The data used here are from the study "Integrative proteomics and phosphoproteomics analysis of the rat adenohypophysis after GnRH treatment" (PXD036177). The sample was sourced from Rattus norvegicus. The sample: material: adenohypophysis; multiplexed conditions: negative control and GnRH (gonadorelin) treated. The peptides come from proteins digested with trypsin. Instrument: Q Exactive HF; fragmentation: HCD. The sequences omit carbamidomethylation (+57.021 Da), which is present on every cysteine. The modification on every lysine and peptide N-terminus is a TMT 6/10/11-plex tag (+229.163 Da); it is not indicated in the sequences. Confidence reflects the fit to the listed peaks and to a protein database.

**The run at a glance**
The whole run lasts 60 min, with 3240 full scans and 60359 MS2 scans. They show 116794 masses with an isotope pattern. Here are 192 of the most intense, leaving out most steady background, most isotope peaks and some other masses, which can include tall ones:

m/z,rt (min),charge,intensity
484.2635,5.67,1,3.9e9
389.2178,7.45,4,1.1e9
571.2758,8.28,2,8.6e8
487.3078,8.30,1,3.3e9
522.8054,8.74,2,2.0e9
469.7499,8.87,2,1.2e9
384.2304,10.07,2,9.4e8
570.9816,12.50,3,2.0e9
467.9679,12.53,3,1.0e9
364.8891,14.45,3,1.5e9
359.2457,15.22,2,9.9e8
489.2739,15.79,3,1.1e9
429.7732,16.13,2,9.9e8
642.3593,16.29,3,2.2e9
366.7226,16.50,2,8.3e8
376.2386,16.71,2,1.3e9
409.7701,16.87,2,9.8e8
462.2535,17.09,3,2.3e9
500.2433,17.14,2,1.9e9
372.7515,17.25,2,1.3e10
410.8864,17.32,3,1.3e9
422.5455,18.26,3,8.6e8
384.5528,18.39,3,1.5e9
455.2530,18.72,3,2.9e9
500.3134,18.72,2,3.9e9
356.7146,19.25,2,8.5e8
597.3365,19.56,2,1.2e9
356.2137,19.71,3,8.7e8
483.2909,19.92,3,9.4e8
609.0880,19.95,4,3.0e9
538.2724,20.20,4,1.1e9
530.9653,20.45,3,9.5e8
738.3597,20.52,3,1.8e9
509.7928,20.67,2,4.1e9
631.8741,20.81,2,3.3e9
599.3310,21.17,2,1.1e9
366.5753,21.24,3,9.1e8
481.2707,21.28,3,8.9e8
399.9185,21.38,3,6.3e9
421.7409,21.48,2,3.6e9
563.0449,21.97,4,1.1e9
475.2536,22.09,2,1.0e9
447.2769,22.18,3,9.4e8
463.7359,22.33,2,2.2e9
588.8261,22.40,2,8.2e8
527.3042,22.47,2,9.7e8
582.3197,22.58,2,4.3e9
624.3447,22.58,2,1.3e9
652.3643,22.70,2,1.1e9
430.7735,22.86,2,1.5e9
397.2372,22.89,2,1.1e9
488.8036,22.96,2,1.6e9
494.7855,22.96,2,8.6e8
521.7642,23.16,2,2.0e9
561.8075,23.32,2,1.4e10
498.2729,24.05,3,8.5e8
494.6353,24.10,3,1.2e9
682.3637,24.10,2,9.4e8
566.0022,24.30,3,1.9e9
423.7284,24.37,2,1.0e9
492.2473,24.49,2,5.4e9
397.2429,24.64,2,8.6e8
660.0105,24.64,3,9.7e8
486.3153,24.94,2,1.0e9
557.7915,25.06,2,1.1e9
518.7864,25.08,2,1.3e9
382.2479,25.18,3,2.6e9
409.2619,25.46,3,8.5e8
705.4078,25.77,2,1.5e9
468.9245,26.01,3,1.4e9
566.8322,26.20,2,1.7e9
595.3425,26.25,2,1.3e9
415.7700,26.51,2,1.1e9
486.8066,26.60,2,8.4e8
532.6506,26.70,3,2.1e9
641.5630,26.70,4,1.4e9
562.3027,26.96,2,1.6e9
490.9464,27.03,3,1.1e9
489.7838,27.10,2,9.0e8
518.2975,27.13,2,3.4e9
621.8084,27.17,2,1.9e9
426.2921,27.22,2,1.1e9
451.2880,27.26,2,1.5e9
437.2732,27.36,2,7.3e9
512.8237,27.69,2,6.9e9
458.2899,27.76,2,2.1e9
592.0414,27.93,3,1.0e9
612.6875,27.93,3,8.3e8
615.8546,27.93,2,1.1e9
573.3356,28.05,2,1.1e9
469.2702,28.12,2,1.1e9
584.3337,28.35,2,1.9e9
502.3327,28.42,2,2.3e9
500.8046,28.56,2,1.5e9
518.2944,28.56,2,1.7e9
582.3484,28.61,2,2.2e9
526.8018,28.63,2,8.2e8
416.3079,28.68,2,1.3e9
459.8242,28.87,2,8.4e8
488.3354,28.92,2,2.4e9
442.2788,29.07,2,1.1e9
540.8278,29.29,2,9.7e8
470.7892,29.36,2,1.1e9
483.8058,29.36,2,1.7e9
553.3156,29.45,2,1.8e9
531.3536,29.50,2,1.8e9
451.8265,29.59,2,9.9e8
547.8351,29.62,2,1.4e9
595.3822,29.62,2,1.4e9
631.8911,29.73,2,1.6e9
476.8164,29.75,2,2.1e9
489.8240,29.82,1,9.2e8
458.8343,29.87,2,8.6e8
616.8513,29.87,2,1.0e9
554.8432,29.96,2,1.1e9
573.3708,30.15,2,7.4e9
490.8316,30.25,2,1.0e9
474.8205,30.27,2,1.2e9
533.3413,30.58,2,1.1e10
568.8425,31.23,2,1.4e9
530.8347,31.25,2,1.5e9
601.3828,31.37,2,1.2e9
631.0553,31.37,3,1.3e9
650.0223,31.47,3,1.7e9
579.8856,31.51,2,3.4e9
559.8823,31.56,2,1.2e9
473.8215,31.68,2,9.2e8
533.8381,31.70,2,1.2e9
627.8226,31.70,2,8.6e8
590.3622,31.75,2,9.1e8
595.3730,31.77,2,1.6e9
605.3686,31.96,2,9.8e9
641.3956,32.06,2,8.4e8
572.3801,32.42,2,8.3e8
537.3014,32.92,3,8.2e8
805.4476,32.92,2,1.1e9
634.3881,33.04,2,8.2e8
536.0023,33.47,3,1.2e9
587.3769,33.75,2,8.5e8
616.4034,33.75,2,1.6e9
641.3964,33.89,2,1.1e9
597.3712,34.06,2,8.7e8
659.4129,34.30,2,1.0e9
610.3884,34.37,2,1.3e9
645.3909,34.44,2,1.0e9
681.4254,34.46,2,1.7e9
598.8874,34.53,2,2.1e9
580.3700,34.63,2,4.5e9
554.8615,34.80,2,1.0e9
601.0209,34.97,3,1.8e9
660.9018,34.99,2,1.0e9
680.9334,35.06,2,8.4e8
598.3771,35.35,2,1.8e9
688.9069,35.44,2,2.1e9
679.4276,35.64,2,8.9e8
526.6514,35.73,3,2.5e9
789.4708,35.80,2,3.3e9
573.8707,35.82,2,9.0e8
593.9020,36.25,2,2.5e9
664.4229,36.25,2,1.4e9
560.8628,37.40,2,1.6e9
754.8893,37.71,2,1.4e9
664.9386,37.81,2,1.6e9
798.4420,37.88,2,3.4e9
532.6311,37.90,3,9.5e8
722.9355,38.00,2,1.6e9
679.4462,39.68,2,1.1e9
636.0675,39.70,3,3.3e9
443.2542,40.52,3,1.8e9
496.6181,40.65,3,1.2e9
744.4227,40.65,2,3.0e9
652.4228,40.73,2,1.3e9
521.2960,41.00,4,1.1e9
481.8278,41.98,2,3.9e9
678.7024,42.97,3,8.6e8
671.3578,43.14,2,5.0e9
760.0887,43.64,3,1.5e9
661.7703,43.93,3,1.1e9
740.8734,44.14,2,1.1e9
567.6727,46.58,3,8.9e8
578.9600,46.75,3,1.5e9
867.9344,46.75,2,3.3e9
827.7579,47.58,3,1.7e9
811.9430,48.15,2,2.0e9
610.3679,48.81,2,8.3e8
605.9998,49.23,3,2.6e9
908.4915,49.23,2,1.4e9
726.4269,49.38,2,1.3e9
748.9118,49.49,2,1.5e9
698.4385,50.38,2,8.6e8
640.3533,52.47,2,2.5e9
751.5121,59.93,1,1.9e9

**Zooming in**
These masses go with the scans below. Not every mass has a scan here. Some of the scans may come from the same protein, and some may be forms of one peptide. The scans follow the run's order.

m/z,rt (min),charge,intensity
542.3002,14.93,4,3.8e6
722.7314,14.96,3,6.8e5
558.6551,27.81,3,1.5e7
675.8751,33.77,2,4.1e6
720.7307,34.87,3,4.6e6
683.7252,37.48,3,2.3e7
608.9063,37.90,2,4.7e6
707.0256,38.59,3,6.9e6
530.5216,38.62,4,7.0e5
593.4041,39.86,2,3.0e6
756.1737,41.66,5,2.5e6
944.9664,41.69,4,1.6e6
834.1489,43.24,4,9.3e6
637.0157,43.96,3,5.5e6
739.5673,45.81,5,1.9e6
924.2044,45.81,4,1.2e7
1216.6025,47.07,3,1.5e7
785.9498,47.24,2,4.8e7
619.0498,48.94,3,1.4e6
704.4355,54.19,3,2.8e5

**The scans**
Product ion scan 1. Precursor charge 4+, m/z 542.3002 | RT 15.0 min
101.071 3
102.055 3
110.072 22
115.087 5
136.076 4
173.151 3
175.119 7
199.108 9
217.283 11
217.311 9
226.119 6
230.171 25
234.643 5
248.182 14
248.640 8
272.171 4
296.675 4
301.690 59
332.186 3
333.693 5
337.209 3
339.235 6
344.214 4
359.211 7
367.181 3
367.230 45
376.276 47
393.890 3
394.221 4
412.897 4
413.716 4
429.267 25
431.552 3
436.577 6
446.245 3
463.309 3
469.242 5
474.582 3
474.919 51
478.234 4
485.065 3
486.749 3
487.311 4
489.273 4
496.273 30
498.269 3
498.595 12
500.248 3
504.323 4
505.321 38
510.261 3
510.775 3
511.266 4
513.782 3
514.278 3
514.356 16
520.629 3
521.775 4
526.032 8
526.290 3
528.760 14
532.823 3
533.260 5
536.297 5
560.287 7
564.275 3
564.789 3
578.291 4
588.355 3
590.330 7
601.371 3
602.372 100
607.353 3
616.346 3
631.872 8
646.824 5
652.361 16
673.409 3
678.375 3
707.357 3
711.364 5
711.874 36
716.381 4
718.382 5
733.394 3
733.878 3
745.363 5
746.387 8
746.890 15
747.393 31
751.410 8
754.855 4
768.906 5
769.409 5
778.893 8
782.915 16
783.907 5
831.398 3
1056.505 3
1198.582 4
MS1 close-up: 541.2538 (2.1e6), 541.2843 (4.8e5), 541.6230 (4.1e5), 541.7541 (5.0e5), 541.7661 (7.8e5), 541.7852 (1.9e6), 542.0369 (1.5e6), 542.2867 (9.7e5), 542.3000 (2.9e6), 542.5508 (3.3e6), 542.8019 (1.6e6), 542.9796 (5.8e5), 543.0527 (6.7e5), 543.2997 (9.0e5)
Best hit: HPQDKDGADAAPEK - 99%
Peak labels:
376.276 y1+
505.321 y2+
602.372 y3+
301.690 y3++
673.409 y4+
337.209 y4++
367.230 b1+
296.675 b3++
532.823 b5++
590.330 b6++
393.890 b6+++
412.897 b7+++
436.577 b8+++
711.874 b9++
474.919 b9+++
747.393 b10++
498.595 b10+++
782.915 b11++
487.311 y2-H2O+
339.235 a1+
226.119 internal PQ
716.381 internal QDKD
101.071 immonium Q
102.055 immonium E
110.072 immonium H
230.171 intact tag
394.221 b6+++ isotope

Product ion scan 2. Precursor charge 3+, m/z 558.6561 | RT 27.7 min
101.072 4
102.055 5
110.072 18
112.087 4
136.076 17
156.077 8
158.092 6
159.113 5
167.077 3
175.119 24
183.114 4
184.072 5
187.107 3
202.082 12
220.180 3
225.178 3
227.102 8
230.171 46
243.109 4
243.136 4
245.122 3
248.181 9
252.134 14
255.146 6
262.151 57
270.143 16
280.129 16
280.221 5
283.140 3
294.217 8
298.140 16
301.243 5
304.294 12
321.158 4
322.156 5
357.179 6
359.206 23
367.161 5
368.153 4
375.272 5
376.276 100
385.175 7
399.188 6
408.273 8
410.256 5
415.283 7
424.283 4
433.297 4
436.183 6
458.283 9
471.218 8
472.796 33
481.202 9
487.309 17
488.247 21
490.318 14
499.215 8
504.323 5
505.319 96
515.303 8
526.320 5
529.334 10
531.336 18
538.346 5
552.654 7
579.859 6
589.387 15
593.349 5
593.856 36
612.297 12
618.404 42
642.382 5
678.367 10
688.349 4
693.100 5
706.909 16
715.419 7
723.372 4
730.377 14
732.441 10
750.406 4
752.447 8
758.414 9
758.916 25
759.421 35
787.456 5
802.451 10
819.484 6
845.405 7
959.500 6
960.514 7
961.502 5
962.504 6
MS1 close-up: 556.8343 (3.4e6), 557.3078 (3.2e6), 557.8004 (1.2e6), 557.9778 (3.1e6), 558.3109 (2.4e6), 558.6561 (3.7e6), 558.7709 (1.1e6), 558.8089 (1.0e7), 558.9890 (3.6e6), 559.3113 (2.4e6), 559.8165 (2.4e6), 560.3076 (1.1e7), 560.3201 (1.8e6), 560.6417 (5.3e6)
Best hit: KLEDLEPESR - 99%
Peak labels:
175.119 y1+
262.151 y2+
488.247 y4+
730.377 y6+
845.405 y7+
294.217 b1++
415.283 b3++
472.796 b4++
529.334 b5++
593.856 b6++
642.382 b7++
706.909 b8++
158.092 y1-NH3+
245.122 y2-NH3+
471.218 y4-NH3+
357.179 y6-NH3++
552.654 precursor-H2O+++
102.055 immonium E
112.087 immonium R-NH3
230.171 intact tag

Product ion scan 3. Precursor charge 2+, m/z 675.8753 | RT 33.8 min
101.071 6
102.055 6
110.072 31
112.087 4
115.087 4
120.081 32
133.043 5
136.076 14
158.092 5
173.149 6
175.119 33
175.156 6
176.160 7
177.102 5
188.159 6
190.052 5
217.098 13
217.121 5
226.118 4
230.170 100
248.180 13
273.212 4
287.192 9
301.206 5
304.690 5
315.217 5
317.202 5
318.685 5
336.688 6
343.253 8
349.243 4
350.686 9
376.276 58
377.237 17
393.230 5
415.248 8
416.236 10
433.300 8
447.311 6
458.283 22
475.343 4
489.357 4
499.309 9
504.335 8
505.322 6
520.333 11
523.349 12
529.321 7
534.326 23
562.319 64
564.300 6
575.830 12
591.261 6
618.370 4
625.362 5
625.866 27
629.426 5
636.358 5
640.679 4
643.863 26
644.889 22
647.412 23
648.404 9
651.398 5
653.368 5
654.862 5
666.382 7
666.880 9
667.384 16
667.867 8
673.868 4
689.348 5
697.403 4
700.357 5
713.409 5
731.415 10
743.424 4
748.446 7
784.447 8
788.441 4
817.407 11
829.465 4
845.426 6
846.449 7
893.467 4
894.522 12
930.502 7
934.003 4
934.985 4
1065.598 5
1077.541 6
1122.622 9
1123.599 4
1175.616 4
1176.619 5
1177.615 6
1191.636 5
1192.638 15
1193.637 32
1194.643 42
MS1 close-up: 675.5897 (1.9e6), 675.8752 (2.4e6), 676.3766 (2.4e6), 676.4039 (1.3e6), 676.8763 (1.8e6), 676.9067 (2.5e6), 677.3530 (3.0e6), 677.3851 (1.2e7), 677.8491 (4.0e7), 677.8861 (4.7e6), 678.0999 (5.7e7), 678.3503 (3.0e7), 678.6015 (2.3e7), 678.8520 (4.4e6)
Best hit: none found

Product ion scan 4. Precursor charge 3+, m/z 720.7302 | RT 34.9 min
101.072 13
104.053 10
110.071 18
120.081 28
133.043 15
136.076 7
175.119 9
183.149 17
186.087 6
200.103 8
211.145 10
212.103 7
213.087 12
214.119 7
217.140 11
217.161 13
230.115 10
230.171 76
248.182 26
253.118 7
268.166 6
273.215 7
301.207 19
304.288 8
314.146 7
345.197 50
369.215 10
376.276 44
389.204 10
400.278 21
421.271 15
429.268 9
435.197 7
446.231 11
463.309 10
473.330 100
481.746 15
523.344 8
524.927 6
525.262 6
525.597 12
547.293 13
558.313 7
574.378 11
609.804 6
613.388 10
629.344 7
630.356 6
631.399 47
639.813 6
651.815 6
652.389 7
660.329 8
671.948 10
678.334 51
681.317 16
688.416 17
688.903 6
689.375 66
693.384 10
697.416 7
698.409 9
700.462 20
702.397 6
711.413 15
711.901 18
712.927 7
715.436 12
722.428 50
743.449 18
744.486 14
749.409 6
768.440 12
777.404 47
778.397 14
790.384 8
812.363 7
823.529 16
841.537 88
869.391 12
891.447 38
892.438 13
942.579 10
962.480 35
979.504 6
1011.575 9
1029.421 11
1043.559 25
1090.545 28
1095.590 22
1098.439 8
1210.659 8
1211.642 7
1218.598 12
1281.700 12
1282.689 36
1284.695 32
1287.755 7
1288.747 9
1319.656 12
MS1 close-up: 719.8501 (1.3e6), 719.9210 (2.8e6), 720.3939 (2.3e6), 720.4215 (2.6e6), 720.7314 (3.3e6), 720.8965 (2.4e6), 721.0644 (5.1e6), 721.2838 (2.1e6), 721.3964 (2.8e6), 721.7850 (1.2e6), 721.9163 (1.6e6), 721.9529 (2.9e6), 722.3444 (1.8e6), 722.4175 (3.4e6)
Best hit: SETMVNAQQTPLGTPK - 99%
Peak labels:
376.276 y1+
473.330 y2+
574.378 y3+
631.399 y4+
744.486 y5+
841.537 y6+
421.271 y6++
942.579 y7+
547.293 b3+
678.334 b4+
777.404 b5+
891.447 b6+
962.480 b7+
1090.545 b8+
1218.598 b9+
1319.656 b10+
613.388 y4-H2O+
823.529 y6-H2O+
660.329 b4-H2O+
749.409 a5+
268.166 internal PLG
314.146 internal NAQ
369.215 internal TPLG
101.072 immonium Q
104.053 immonium M
230.171 intact tag

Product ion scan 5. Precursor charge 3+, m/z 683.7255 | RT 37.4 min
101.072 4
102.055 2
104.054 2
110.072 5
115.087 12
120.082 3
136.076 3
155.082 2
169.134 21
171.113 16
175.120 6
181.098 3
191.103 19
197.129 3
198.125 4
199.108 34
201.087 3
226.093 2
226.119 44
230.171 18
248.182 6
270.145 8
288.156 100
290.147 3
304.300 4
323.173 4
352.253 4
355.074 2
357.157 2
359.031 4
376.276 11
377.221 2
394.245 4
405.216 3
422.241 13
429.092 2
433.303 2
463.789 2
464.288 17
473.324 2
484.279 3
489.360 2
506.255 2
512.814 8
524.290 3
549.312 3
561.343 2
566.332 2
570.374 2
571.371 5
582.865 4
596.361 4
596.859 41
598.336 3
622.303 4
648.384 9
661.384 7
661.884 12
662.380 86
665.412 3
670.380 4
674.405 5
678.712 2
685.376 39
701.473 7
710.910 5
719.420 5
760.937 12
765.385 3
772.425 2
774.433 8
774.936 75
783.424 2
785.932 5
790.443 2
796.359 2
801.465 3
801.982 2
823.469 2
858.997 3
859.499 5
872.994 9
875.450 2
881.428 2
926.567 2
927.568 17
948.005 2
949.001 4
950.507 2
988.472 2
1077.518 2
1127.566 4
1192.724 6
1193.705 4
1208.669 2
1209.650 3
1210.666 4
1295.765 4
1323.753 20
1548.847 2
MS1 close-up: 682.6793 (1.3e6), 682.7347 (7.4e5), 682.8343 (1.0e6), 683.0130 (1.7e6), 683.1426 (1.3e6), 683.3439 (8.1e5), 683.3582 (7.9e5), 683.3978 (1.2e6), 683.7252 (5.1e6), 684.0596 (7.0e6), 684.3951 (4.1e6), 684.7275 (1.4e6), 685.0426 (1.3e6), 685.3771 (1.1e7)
Best hit: unidentified

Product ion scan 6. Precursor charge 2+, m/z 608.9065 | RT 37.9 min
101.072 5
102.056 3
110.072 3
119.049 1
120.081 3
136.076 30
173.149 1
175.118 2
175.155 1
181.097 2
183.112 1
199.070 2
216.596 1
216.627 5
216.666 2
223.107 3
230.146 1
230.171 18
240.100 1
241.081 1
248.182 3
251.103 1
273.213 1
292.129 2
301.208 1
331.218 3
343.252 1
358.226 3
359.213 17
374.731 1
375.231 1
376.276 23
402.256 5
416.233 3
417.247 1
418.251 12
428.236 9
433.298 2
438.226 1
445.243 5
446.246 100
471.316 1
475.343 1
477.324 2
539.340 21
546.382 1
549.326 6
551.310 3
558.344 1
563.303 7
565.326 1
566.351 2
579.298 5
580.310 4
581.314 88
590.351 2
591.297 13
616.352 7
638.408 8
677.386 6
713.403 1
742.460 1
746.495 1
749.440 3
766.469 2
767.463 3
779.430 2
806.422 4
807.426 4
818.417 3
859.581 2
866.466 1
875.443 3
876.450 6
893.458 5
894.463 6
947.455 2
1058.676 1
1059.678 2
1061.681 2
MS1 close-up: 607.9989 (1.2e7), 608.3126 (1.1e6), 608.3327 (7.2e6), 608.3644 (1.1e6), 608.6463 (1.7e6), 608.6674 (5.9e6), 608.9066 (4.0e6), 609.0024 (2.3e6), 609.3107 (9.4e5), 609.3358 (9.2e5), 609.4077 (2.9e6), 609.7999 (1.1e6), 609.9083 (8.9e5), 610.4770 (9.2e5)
Best hit: QLSLAVK - 90%
Peak labels:
376.276 y1+
475.343 y2+
546.382 y3+
746.495 y5+
859.581 y6+
358.226 b1+
471.316 b2+
558.344 b3+
742.460 b5+
101.072 immonium Q
230.171 intact tag
Probable second peptide in the scan: ATFQESYQVYK, charge 3, m/z 608.00; its peaks: b2+ 402.256, y2+ 539.340, b3+ 549.326, y3+ 638.408, y4+ 766.469, b5+ 806.422, b6+ 893.458

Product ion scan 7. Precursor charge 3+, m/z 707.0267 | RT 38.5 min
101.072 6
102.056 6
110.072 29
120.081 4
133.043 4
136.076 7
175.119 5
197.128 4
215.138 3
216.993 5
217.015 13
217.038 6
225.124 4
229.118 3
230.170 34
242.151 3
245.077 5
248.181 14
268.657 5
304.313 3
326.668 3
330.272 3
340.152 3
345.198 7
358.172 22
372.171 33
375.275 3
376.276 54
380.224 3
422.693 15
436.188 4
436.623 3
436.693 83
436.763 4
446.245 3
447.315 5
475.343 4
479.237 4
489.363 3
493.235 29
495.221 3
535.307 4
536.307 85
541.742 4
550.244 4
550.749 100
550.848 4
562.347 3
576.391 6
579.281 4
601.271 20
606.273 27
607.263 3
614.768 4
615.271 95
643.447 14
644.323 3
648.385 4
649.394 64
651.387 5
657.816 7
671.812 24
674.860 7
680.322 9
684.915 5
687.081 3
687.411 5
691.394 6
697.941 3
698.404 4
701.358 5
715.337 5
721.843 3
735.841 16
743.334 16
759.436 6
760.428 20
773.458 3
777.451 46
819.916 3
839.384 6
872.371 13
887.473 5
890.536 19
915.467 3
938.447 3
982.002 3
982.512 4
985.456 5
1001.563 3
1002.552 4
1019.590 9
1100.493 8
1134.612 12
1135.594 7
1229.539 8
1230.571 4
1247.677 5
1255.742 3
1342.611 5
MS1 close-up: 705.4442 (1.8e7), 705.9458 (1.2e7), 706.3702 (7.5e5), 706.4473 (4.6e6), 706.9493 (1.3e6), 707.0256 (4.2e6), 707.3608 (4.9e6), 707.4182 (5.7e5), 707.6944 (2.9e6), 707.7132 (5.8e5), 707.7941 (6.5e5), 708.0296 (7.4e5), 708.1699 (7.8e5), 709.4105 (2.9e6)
Best hit: DTCHELDELQLCK - 99%
Peak labels:
376.276 y1+
536.307 y2+
268.657 y2++
649.394 y3+
777.451 y4+
890.536 y5+
1134.612 y7+
1247.677 y8+
345.198 b1+
446.245 b2+
606.273 b3+
743.334 b4+
372.171 b4++
872.371 b5+
436.693 b5++
985.456 b6+
493.235 b6++
1100.493 b7+
550.749 b7++
1229.539 b8+
615.271 b8++
1342.611 b9+
671.812 b9++
735.841 b10++
759.436 y4-H2O+
760.428 y4-NH3+
1001.563 y6-H2O+
1002.552 y6-NH3+
541.742 b7-H2O++
715.337 a4+
229.118 internal LD
242.151 internal LQ
245.077 internal DE
495.221 internal HELD
101.072 immonium Q
102.056 immonium E
110.072 immonium H
133.043 immonium C(cam)
230.170 intact tag

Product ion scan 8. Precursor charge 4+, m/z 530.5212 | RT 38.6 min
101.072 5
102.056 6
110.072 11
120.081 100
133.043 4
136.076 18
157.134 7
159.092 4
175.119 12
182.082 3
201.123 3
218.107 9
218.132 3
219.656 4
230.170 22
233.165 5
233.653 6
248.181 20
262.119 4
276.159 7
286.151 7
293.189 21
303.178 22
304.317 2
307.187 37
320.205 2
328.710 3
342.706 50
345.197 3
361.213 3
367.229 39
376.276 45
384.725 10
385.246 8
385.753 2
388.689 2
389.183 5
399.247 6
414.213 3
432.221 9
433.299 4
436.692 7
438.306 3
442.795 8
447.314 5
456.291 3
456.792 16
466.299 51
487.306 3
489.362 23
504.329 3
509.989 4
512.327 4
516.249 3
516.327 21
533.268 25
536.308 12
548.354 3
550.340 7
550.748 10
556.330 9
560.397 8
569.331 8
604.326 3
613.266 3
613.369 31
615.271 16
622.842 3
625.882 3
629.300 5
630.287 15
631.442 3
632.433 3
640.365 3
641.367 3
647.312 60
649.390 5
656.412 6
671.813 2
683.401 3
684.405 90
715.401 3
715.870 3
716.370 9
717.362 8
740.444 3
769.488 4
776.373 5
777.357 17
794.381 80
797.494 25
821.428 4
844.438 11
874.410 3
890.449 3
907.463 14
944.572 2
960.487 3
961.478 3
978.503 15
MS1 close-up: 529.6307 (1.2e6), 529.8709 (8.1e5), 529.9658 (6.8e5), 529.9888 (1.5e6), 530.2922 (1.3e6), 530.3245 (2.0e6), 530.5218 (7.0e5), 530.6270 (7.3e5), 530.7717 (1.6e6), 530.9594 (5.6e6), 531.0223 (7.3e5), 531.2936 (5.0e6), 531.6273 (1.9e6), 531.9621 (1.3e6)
The same neutral mass as scan 7, in a different charge state and at about the same time. Shared peaks include scan 7's b1+, b5++, b7++, b8++, b9++, y1+, y2+ and y3+.
Best hit: DTCHELDELQLCK - 90%
Peak labels:
376.276 y1+
536.308 y2+
649.390 y3+
345.197 b1+
436.692 b5++
550.748 b7++
615.271 b8++
671.813 b9++
101.072 immonium Q
102.056 immonium E
110.072 immonium H
133.043 immonium C(cam)
230.170 intact tag
Probable second peptide in the scan: HVFAIFNTEQR, charge 3, m/z 530.96; its peaks: y1+ 175.119, y2+ 303.178, y3+ 432.221, b2+ 466.299, y4+ 533.268, b3+ 613.369, y5+ 647.312, b4+ 684.405, y6+ 794.381, y7+ 907.463, y8+ 978.503

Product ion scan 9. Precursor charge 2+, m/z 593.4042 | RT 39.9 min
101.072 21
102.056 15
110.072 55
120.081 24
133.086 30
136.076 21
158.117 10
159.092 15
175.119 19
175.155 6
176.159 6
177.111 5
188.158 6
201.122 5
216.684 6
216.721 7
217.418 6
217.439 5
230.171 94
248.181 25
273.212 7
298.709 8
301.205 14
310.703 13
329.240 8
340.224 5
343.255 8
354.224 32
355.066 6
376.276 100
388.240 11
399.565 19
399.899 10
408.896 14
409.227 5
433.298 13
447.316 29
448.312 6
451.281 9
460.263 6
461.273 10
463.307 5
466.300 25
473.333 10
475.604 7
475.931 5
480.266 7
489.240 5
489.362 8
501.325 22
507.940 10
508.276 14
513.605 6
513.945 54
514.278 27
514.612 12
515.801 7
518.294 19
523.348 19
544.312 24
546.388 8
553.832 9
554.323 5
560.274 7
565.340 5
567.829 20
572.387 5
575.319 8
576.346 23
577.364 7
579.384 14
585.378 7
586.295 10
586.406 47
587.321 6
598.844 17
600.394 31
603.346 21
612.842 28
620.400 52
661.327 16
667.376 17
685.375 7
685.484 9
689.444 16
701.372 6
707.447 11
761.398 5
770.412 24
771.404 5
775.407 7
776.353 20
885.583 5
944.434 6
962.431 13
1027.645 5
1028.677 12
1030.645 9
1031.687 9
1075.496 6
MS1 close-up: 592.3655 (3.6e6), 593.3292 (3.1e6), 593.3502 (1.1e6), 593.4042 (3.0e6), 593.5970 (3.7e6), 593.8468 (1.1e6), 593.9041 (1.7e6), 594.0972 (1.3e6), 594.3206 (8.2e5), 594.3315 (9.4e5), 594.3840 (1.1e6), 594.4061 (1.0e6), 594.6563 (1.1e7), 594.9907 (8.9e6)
Best hit: ASIVPLK - 95%
Peak labels:
376.276 y1+
489.362 y2+
586.406 y3+
685.484 y4+
885.583 y6+
301.205 b1+
388.240 b2+
501.325 b3+
600.394 b4+
273.212 a1+
473.333 a3+
230.171 intact tag

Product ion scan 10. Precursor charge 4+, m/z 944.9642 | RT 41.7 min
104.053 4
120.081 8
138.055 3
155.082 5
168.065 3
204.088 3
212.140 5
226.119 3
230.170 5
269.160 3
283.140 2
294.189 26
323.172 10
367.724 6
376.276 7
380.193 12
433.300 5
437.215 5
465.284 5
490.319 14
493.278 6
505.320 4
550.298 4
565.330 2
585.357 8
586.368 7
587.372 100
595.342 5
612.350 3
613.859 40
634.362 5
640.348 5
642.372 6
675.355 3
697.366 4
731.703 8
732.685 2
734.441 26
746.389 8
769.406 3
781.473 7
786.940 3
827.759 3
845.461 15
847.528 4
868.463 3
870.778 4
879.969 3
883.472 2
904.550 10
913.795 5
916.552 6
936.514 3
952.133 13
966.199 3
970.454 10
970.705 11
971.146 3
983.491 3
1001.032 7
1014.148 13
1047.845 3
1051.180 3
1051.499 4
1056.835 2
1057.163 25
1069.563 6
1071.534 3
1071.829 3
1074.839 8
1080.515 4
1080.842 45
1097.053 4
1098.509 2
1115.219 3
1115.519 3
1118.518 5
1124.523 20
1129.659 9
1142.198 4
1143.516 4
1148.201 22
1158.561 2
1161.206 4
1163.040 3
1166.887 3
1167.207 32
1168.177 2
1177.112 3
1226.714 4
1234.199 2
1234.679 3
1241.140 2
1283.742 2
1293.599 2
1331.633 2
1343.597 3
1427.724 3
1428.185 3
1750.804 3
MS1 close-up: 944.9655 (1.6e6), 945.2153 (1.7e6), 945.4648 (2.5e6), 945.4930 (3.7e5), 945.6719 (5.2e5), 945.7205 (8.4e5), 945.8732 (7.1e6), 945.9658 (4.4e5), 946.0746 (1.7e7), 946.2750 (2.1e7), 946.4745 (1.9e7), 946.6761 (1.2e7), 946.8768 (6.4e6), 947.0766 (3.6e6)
Best hit: HIDIHPENTHILDGNAADLQAECDSFEEK - 90%
Peak labels:
376.276 y1+
505.320 y2+
634.362 y3+
868.463 y5+
983.491 y6+
1143.516 y7+
1343.597 y9+
595.342 b3+
1097.053 b18++
731.703 b18+++
970.454 b24+++
120.081 immonium F
230.170 intact tag

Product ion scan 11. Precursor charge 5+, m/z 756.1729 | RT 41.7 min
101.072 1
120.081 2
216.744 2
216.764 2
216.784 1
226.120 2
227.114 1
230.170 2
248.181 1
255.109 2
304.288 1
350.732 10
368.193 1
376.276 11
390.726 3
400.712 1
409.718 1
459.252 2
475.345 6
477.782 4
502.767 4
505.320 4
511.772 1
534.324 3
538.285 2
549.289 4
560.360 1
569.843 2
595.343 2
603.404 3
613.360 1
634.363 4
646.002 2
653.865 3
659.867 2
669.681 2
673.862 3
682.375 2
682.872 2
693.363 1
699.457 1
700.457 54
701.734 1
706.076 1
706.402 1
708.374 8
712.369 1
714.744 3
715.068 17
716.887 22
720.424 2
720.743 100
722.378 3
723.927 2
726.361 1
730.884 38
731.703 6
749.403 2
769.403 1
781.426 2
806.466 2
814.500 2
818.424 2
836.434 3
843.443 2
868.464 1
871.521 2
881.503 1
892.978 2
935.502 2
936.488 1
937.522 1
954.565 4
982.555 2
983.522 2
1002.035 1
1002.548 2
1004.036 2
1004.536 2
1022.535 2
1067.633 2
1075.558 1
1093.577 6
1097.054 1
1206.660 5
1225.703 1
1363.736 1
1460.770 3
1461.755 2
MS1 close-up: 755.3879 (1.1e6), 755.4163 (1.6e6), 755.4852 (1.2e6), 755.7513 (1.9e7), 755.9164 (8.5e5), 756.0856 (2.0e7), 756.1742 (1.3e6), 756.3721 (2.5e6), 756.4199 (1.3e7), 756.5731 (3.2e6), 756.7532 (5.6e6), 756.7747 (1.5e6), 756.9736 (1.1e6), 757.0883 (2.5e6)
Same neutral mass as scan 10, at another charge and at about the same time. Shared peaks include that scan's b3+, b18++, b18+++, y1+, y2+, y3+ and y5+.
Best hit: HIDIHPENTHILDGNAADLQAECDSFEEK - 90%
Peak labels:
376.276 y1+
505.320 y2+
634.363 y3+
781.426 y4+
868.464 y5+
595.343 b3+
712.369 b10++
646.002 b15+++
669.681 b16+++
693.363 b17+++
1097.054 b18++
731.703 b18+++
769.403 b19+++
101.072 immonium Q
120.081 immonium F
230.170 intact tag

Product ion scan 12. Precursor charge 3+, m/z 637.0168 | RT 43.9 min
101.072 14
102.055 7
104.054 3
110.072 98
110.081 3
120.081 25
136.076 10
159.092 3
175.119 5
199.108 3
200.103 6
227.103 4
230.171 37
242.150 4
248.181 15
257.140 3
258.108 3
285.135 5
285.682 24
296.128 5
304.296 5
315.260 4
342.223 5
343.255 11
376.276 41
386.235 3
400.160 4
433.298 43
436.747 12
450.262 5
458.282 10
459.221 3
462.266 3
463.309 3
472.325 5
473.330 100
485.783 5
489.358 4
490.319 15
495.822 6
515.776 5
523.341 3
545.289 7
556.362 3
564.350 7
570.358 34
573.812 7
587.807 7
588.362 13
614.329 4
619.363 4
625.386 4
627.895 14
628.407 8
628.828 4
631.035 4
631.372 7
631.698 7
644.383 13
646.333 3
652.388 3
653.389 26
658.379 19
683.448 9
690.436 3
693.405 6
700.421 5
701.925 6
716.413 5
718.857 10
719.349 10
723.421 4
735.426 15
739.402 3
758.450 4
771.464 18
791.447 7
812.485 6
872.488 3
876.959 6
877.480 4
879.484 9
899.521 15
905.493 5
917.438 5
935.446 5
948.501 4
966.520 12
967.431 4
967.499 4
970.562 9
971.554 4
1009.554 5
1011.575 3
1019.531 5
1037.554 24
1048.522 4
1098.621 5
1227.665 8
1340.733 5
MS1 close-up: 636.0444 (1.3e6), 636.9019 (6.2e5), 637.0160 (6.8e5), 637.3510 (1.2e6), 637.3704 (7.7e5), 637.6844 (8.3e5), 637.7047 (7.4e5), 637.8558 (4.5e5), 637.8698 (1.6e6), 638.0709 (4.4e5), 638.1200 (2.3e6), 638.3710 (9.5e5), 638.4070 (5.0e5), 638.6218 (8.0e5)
Best hit: LFYPESAHFDPK - 99%
Peak labels:
376.276 y1+
473.330 y2+
588.362 y3+
735.426 y4+
872.488 y5+
436.747 y5++
515.776 y7++
628.828 y9++
343.255 b1+
490.319 b2+
653.389 b3+
879.484 b5+
966.520 b6+
1037.554 b7+
587.807 b8++
718.857 b10++
285.682 y3-H2O++
948.501 b6-H2O+
1019.531 b7-H2O+
315.260 a1+
625.386 a3+
1009.554 a7+
199.108 internal PE-CO
227.103 internal PE
257.140 internal HF-CO
285.135 internal HF
400.160 internal HFD
102.055 immonium E
110.072 immonium H
120.081 immonium F
136.076 immonium Y
230.171 intact tag
Probable second peptide in the scan: WELIQAQELHGK, charge 3, m/z 637.37; its peaks: y2+ 433.298, y3+ 570.358, b3+ 658.379, b4+ 771.464, y5+ 812.485, b5+ 899.521, b6+ 970.562, y7+ 1011.575, b7+ 1098.621, b8+ 1227.665

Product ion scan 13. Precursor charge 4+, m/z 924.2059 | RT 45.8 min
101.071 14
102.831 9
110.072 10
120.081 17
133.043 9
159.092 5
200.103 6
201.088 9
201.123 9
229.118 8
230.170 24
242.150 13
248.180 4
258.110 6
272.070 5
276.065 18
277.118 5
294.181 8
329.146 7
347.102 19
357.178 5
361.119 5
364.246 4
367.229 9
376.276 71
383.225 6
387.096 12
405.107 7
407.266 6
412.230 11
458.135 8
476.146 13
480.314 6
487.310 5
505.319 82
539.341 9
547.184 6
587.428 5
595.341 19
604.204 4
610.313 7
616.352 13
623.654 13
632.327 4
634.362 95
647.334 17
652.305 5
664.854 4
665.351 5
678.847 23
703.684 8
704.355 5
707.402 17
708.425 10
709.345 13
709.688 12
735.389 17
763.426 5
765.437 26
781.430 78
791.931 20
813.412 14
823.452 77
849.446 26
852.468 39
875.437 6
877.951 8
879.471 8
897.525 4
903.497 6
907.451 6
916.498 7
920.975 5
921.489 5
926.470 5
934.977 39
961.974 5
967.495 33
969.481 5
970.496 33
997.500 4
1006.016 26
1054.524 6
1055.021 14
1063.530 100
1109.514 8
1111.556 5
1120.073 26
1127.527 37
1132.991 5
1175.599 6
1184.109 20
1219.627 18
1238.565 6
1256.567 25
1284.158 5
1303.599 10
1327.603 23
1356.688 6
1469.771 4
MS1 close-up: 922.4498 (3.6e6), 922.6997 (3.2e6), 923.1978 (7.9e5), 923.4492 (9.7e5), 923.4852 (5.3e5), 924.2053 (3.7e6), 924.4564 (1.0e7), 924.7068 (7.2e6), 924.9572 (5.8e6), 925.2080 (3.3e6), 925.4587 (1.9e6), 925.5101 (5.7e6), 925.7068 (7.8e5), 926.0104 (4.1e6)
Best hit: HIDIDPNNAHILDGNAADLQAECDAFEEK - 99%
Peak labels:
376.276 y1+
505.319 y2+
634.362 y3+
781.430 y4+
852.468 y5+
967.495 y6+
1127.527 y7+
1256.567 y8+
1327.603 y9+
367.229 b1+
480.314 b2+
595.341 b3+
708.425 b4+
823.452 b5+
412.230 b5++
1219.627 b9+
610.313 b9++
1356.688 b10+
678.847 b10++
1469.771 b11+
735.389 b11++
791.931 b12++
849.446 b13++
877.951 b14++
934.977 b15++
623.654 b15+++
970.496 b16++
647.334 b16+++
1006.016 b17++
1063.530 b18++
1120.073 b19++
1184.109 b20++
813.412 b21+++
487.310 y2-H2O+
616.352 y3-H2O+
763.426 y4-H2O+
1109.514 y7-H2O+
1238.565 y8-H2O+
926.470 b15-NH3++
961.974 b16-NH3++
997.500 b17-NH3++
1054.524 b18-H2O++
1055.021 b18-NH3++
1111.556 b19-NH3++
200.103 internal QA
201.088 internal AE
201.123 internal ID-CO
229.118 internal ID
242.150 internal LQ
258.110 internal AAD
276.065 internal CD
277.118 internal FE
329.146 internal QAE
347.102 internal CDA
357.178 internal DLQ
361.119 internal AEC
387.096 internal ECD-H2O
405.107 internal ECD
476.146 internal AECD
101.071 immonium Q
110.072 immonium H
120.081 immonium F
133.043 immonium C(cam)
230.170 intact tag

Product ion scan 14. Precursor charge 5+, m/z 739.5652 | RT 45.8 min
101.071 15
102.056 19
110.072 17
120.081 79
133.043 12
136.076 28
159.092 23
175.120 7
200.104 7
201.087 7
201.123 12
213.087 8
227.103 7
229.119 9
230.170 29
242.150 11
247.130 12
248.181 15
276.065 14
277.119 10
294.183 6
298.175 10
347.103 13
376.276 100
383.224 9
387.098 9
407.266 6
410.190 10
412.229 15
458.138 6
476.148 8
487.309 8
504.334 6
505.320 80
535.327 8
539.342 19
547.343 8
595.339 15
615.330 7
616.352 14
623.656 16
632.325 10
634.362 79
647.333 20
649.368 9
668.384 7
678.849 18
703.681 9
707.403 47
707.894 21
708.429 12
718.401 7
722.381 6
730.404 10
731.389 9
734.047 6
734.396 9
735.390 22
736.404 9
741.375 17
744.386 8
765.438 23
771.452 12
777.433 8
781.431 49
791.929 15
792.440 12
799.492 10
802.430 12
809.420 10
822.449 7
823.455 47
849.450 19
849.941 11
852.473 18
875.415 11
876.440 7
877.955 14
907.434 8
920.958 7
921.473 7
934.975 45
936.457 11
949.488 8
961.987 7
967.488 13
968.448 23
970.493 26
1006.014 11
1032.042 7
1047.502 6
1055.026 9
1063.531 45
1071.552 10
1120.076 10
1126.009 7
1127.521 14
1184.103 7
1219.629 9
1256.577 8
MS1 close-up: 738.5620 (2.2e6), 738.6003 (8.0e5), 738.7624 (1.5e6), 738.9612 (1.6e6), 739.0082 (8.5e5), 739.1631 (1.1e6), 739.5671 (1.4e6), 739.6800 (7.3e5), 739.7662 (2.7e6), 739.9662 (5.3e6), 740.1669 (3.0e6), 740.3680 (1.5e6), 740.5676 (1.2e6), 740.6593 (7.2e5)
Same neutral mass as scan 13, at another charge and at about the same time. Shared peaks include that scan's y1+, y2+, y3+, y4+, y5+, y6+, y7+ and y8+.
Best hit: HIDIDPNNAHILDGNAADLQAECDAFEEK - 99%
Peak labels:
376.276 y1+
505.320 y2+
634.362 y3+
781.431 y4+
852.473 y5+
967.488 y6+
1127.521 y7+
1256.577 y8+
595.339 b3+
298.175 b3++
708.429 b4+
823.455 b5+
412.229 b5++
1219.629 b9+
678.849 b10++
735.390 b11++
791.929 b12++
849.450 b13++
877.955 b14++
934.975 b15++
623.656 b15+++
970.493 b16++
647.333 b16+++
1006.014 b17++
1063.531 b18++
1120.076 b19++
1184.103 b20++
487.309 y2-H2O+
616.352 y3-H2O+
949.488 y6-H2O+
961.987 b16-NH3++
1055.026 b18-NH3++
200.104 internal QA
201.087 internal AE
201.123 internal ID-CO
213.087 internal DP
229.119 internal ID
242.150 internal LQ
276.065 internal CD
277.119 internal FE
347.103 internal CDA
476.148 internal AECD
101.071 immonium Q
102.056 immonium E
110.072 immonium H
120.081 immonium F
133.043 immonium C(cam)
230.170 intact tag

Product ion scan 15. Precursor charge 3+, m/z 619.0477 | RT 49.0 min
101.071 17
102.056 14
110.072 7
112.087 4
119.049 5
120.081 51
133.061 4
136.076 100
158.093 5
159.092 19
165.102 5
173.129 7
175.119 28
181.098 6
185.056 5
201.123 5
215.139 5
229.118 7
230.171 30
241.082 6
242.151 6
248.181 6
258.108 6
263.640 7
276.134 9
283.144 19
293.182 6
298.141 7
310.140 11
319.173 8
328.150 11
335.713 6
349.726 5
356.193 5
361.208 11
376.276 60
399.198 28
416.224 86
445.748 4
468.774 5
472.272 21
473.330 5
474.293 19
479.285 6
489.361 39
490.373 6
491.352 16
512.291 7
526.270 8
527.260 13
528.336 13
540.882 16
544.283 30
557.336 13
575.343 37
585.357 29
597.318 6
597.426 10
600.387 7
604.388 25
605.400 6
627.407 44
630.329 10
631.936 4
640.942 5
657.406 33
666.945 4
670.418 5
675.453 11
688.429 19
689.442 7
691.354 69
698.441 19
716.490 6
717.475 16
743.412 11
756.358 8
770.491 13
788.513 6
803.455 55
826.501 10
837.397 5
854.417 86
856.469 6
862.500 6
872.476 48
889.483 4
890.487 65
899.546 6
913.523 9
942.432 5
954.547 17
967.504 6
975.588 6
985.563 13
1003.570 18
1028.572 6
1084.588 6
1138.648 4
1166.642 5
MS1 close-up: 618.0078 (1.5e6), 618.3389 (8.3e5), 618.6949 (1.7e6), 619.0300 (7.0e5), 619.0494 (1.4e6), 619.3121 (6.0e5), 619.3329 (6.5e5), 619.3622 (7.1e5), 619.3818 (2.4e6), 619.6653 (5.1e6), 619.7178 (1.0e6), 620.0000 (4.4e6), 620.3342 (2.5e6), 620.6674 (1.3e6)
Best hit: GQIVPTELAIDLK - 99%
Peak labels:
376.276 y1+
489.361 y2+
604.388 y3+
717.475 y4+
788.513 y5+
528.336 b3+
627.407 b4+
954.547 b7+
770.491 y5-H2O+
557.336 y8-H2O++
101.071 immonium Q
102.056 immonium E
230.171 intact tag
Probable second peptide in the scan: MITLDSIYFQPGSR, charge 3, m/z 619.67; its peaks: y1+ 175.119, y3+ 319.173, y4+ 416.224, b2+ 474.293, y5+ 544.283, b3+ 575.343, b4+ 688.429, y6+ 691.354, b5+ 803.455, y7+ 854.417, b6+ 890.487, y8+ 967.504, b7+ 1003.570, b8+ 1166.642

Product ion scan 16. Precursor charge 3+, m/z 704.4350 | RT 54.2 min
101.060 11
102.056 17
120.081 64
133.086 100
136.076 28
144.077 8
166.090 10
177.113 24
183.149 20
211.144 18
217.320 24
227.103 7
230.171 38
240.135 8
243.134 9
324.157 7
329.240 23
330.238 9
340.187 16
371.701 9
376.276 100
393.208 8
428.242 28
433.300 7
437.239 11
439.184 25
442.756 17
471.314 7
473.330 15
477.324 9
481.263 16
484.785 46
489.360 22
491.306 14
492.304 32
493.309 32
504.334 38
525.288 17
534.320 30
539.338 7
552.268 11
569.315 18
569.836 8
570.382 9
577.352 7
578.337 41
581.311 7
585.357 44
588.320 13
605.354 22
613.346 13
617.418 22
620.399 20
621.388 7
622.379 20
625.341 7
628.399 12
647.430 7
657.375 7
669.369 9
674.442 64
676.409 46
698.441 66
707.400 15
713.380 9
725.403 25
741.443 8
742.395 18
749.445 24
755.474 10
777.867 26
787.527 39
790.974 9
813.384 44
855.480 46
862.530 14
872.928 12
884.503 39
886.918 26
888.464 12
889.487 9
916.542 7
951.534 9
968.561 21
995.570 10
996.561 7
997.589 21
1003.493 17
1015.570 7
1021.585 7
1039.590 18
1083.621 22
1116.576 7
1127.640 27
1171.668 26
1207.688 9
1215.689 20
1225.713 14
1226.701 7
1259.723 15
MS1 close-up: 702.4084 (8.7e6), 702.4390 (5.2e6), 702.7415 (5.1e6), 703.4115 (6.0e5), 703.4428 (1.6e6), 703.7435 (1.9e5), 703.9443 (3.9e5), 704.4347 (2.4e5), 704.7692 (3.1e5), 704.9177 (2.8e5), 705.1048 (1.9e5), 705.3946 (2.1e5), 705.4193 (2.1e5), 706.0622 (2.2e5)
Best hit: ETQPGLLVASVLGLQK - 99%
Peak labels:
376.276 y1+
504.334 y2+
617.418 y3+
674.442 y4+
787.527 y5+
588.320 b3+
742.395 b5+
855.480 b6+
968.561 b7+
1225.713 b10+
620.399 y10-NH3++
951.534 b7-NH3+
1207.688 b10-H2O+
102.056 immonium E
230.171 intact tag
Probable second peptide in the scan: NLQIPPEDLIEMLK, charge 3, m/z 704.41; its peaks: y2+ 489.360, b3+ 585.357, b4+ 698.441, y4+ 749.445, y5+ 862.530, b7+ 1021.585

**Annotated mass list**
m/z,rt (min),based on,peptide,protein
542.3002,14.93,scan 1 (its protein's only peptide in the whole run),HPQDKDGADAAPEK,Mindy1 (rests on one peptide)
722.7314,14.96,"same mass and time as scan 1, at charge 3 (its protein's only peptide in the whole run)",HPQDKDGADAAPEK,Mindy1 (rests on one peptide)
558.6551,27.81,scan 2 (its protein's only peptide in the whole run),KLEDLEPESR,Mrpl54 (rests on one peptide)
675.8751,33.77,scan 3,unknown,-
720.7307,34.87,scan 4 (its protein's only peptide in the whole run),SETMVNAQQTPLGTPK,Palm (rests on one peptide)
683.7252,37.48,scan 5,unknown,-
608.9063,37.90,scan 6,QLSLAVK,Zmynd11
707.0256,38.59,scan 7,DTCHELDELQLCK,Zmynd11
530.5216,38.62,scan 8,DTCHELDELQLCK,Zmynd11
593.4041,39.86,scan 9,ASIVPLK,Atp5mf
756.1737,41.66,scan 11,HIDIHPENTHILDGNAADLQAECDSFEEK,a variant or close relative of Gnpda2
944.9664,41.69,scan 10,HIDIHPENTHILDGNAADLQAECDSFEEK,a variant or close relative of Gnpda2
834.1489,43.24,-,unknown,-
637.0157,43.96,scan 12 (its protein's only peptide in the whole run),LFYPESAHFDPK,St3gal4 (rests on one peptide)
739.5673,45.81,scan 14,HIDIDPNNAHILDGNAADLQAECDAFEEK,Gnpda2
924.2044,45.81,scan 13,HIDIDPNNAHILDGNAADLQAECDAFEEK,Gnpda2
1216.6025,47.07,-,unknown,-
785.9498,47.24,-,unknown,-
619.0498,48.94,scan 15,GQIVPTELAIDLK,Hps3
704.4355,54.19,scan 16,ETQPGLLVASVLGLQK,Hps3

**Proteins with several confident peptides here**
- Scans 6, 7 and 8: 2 peptides of Zinc finger MYND domain-containing protein 11 (Zmynd11, F7FKH2). These scans cover residues 55-61 and 247-259 of its 658 residues.
- Scans 10, 11, 13 and 14: 2 peptides of Glucosamine-6-phosphate isomerase (Gnpda2, F7FL82) or of its close relatives.
- Scans 15 and 16: 2 peptides of Hermansky-Pudlak syndrome 3 protein homolog (Hps3, A0A8I5ZU61). These scans cover residues 720-748 of its 1034 residues.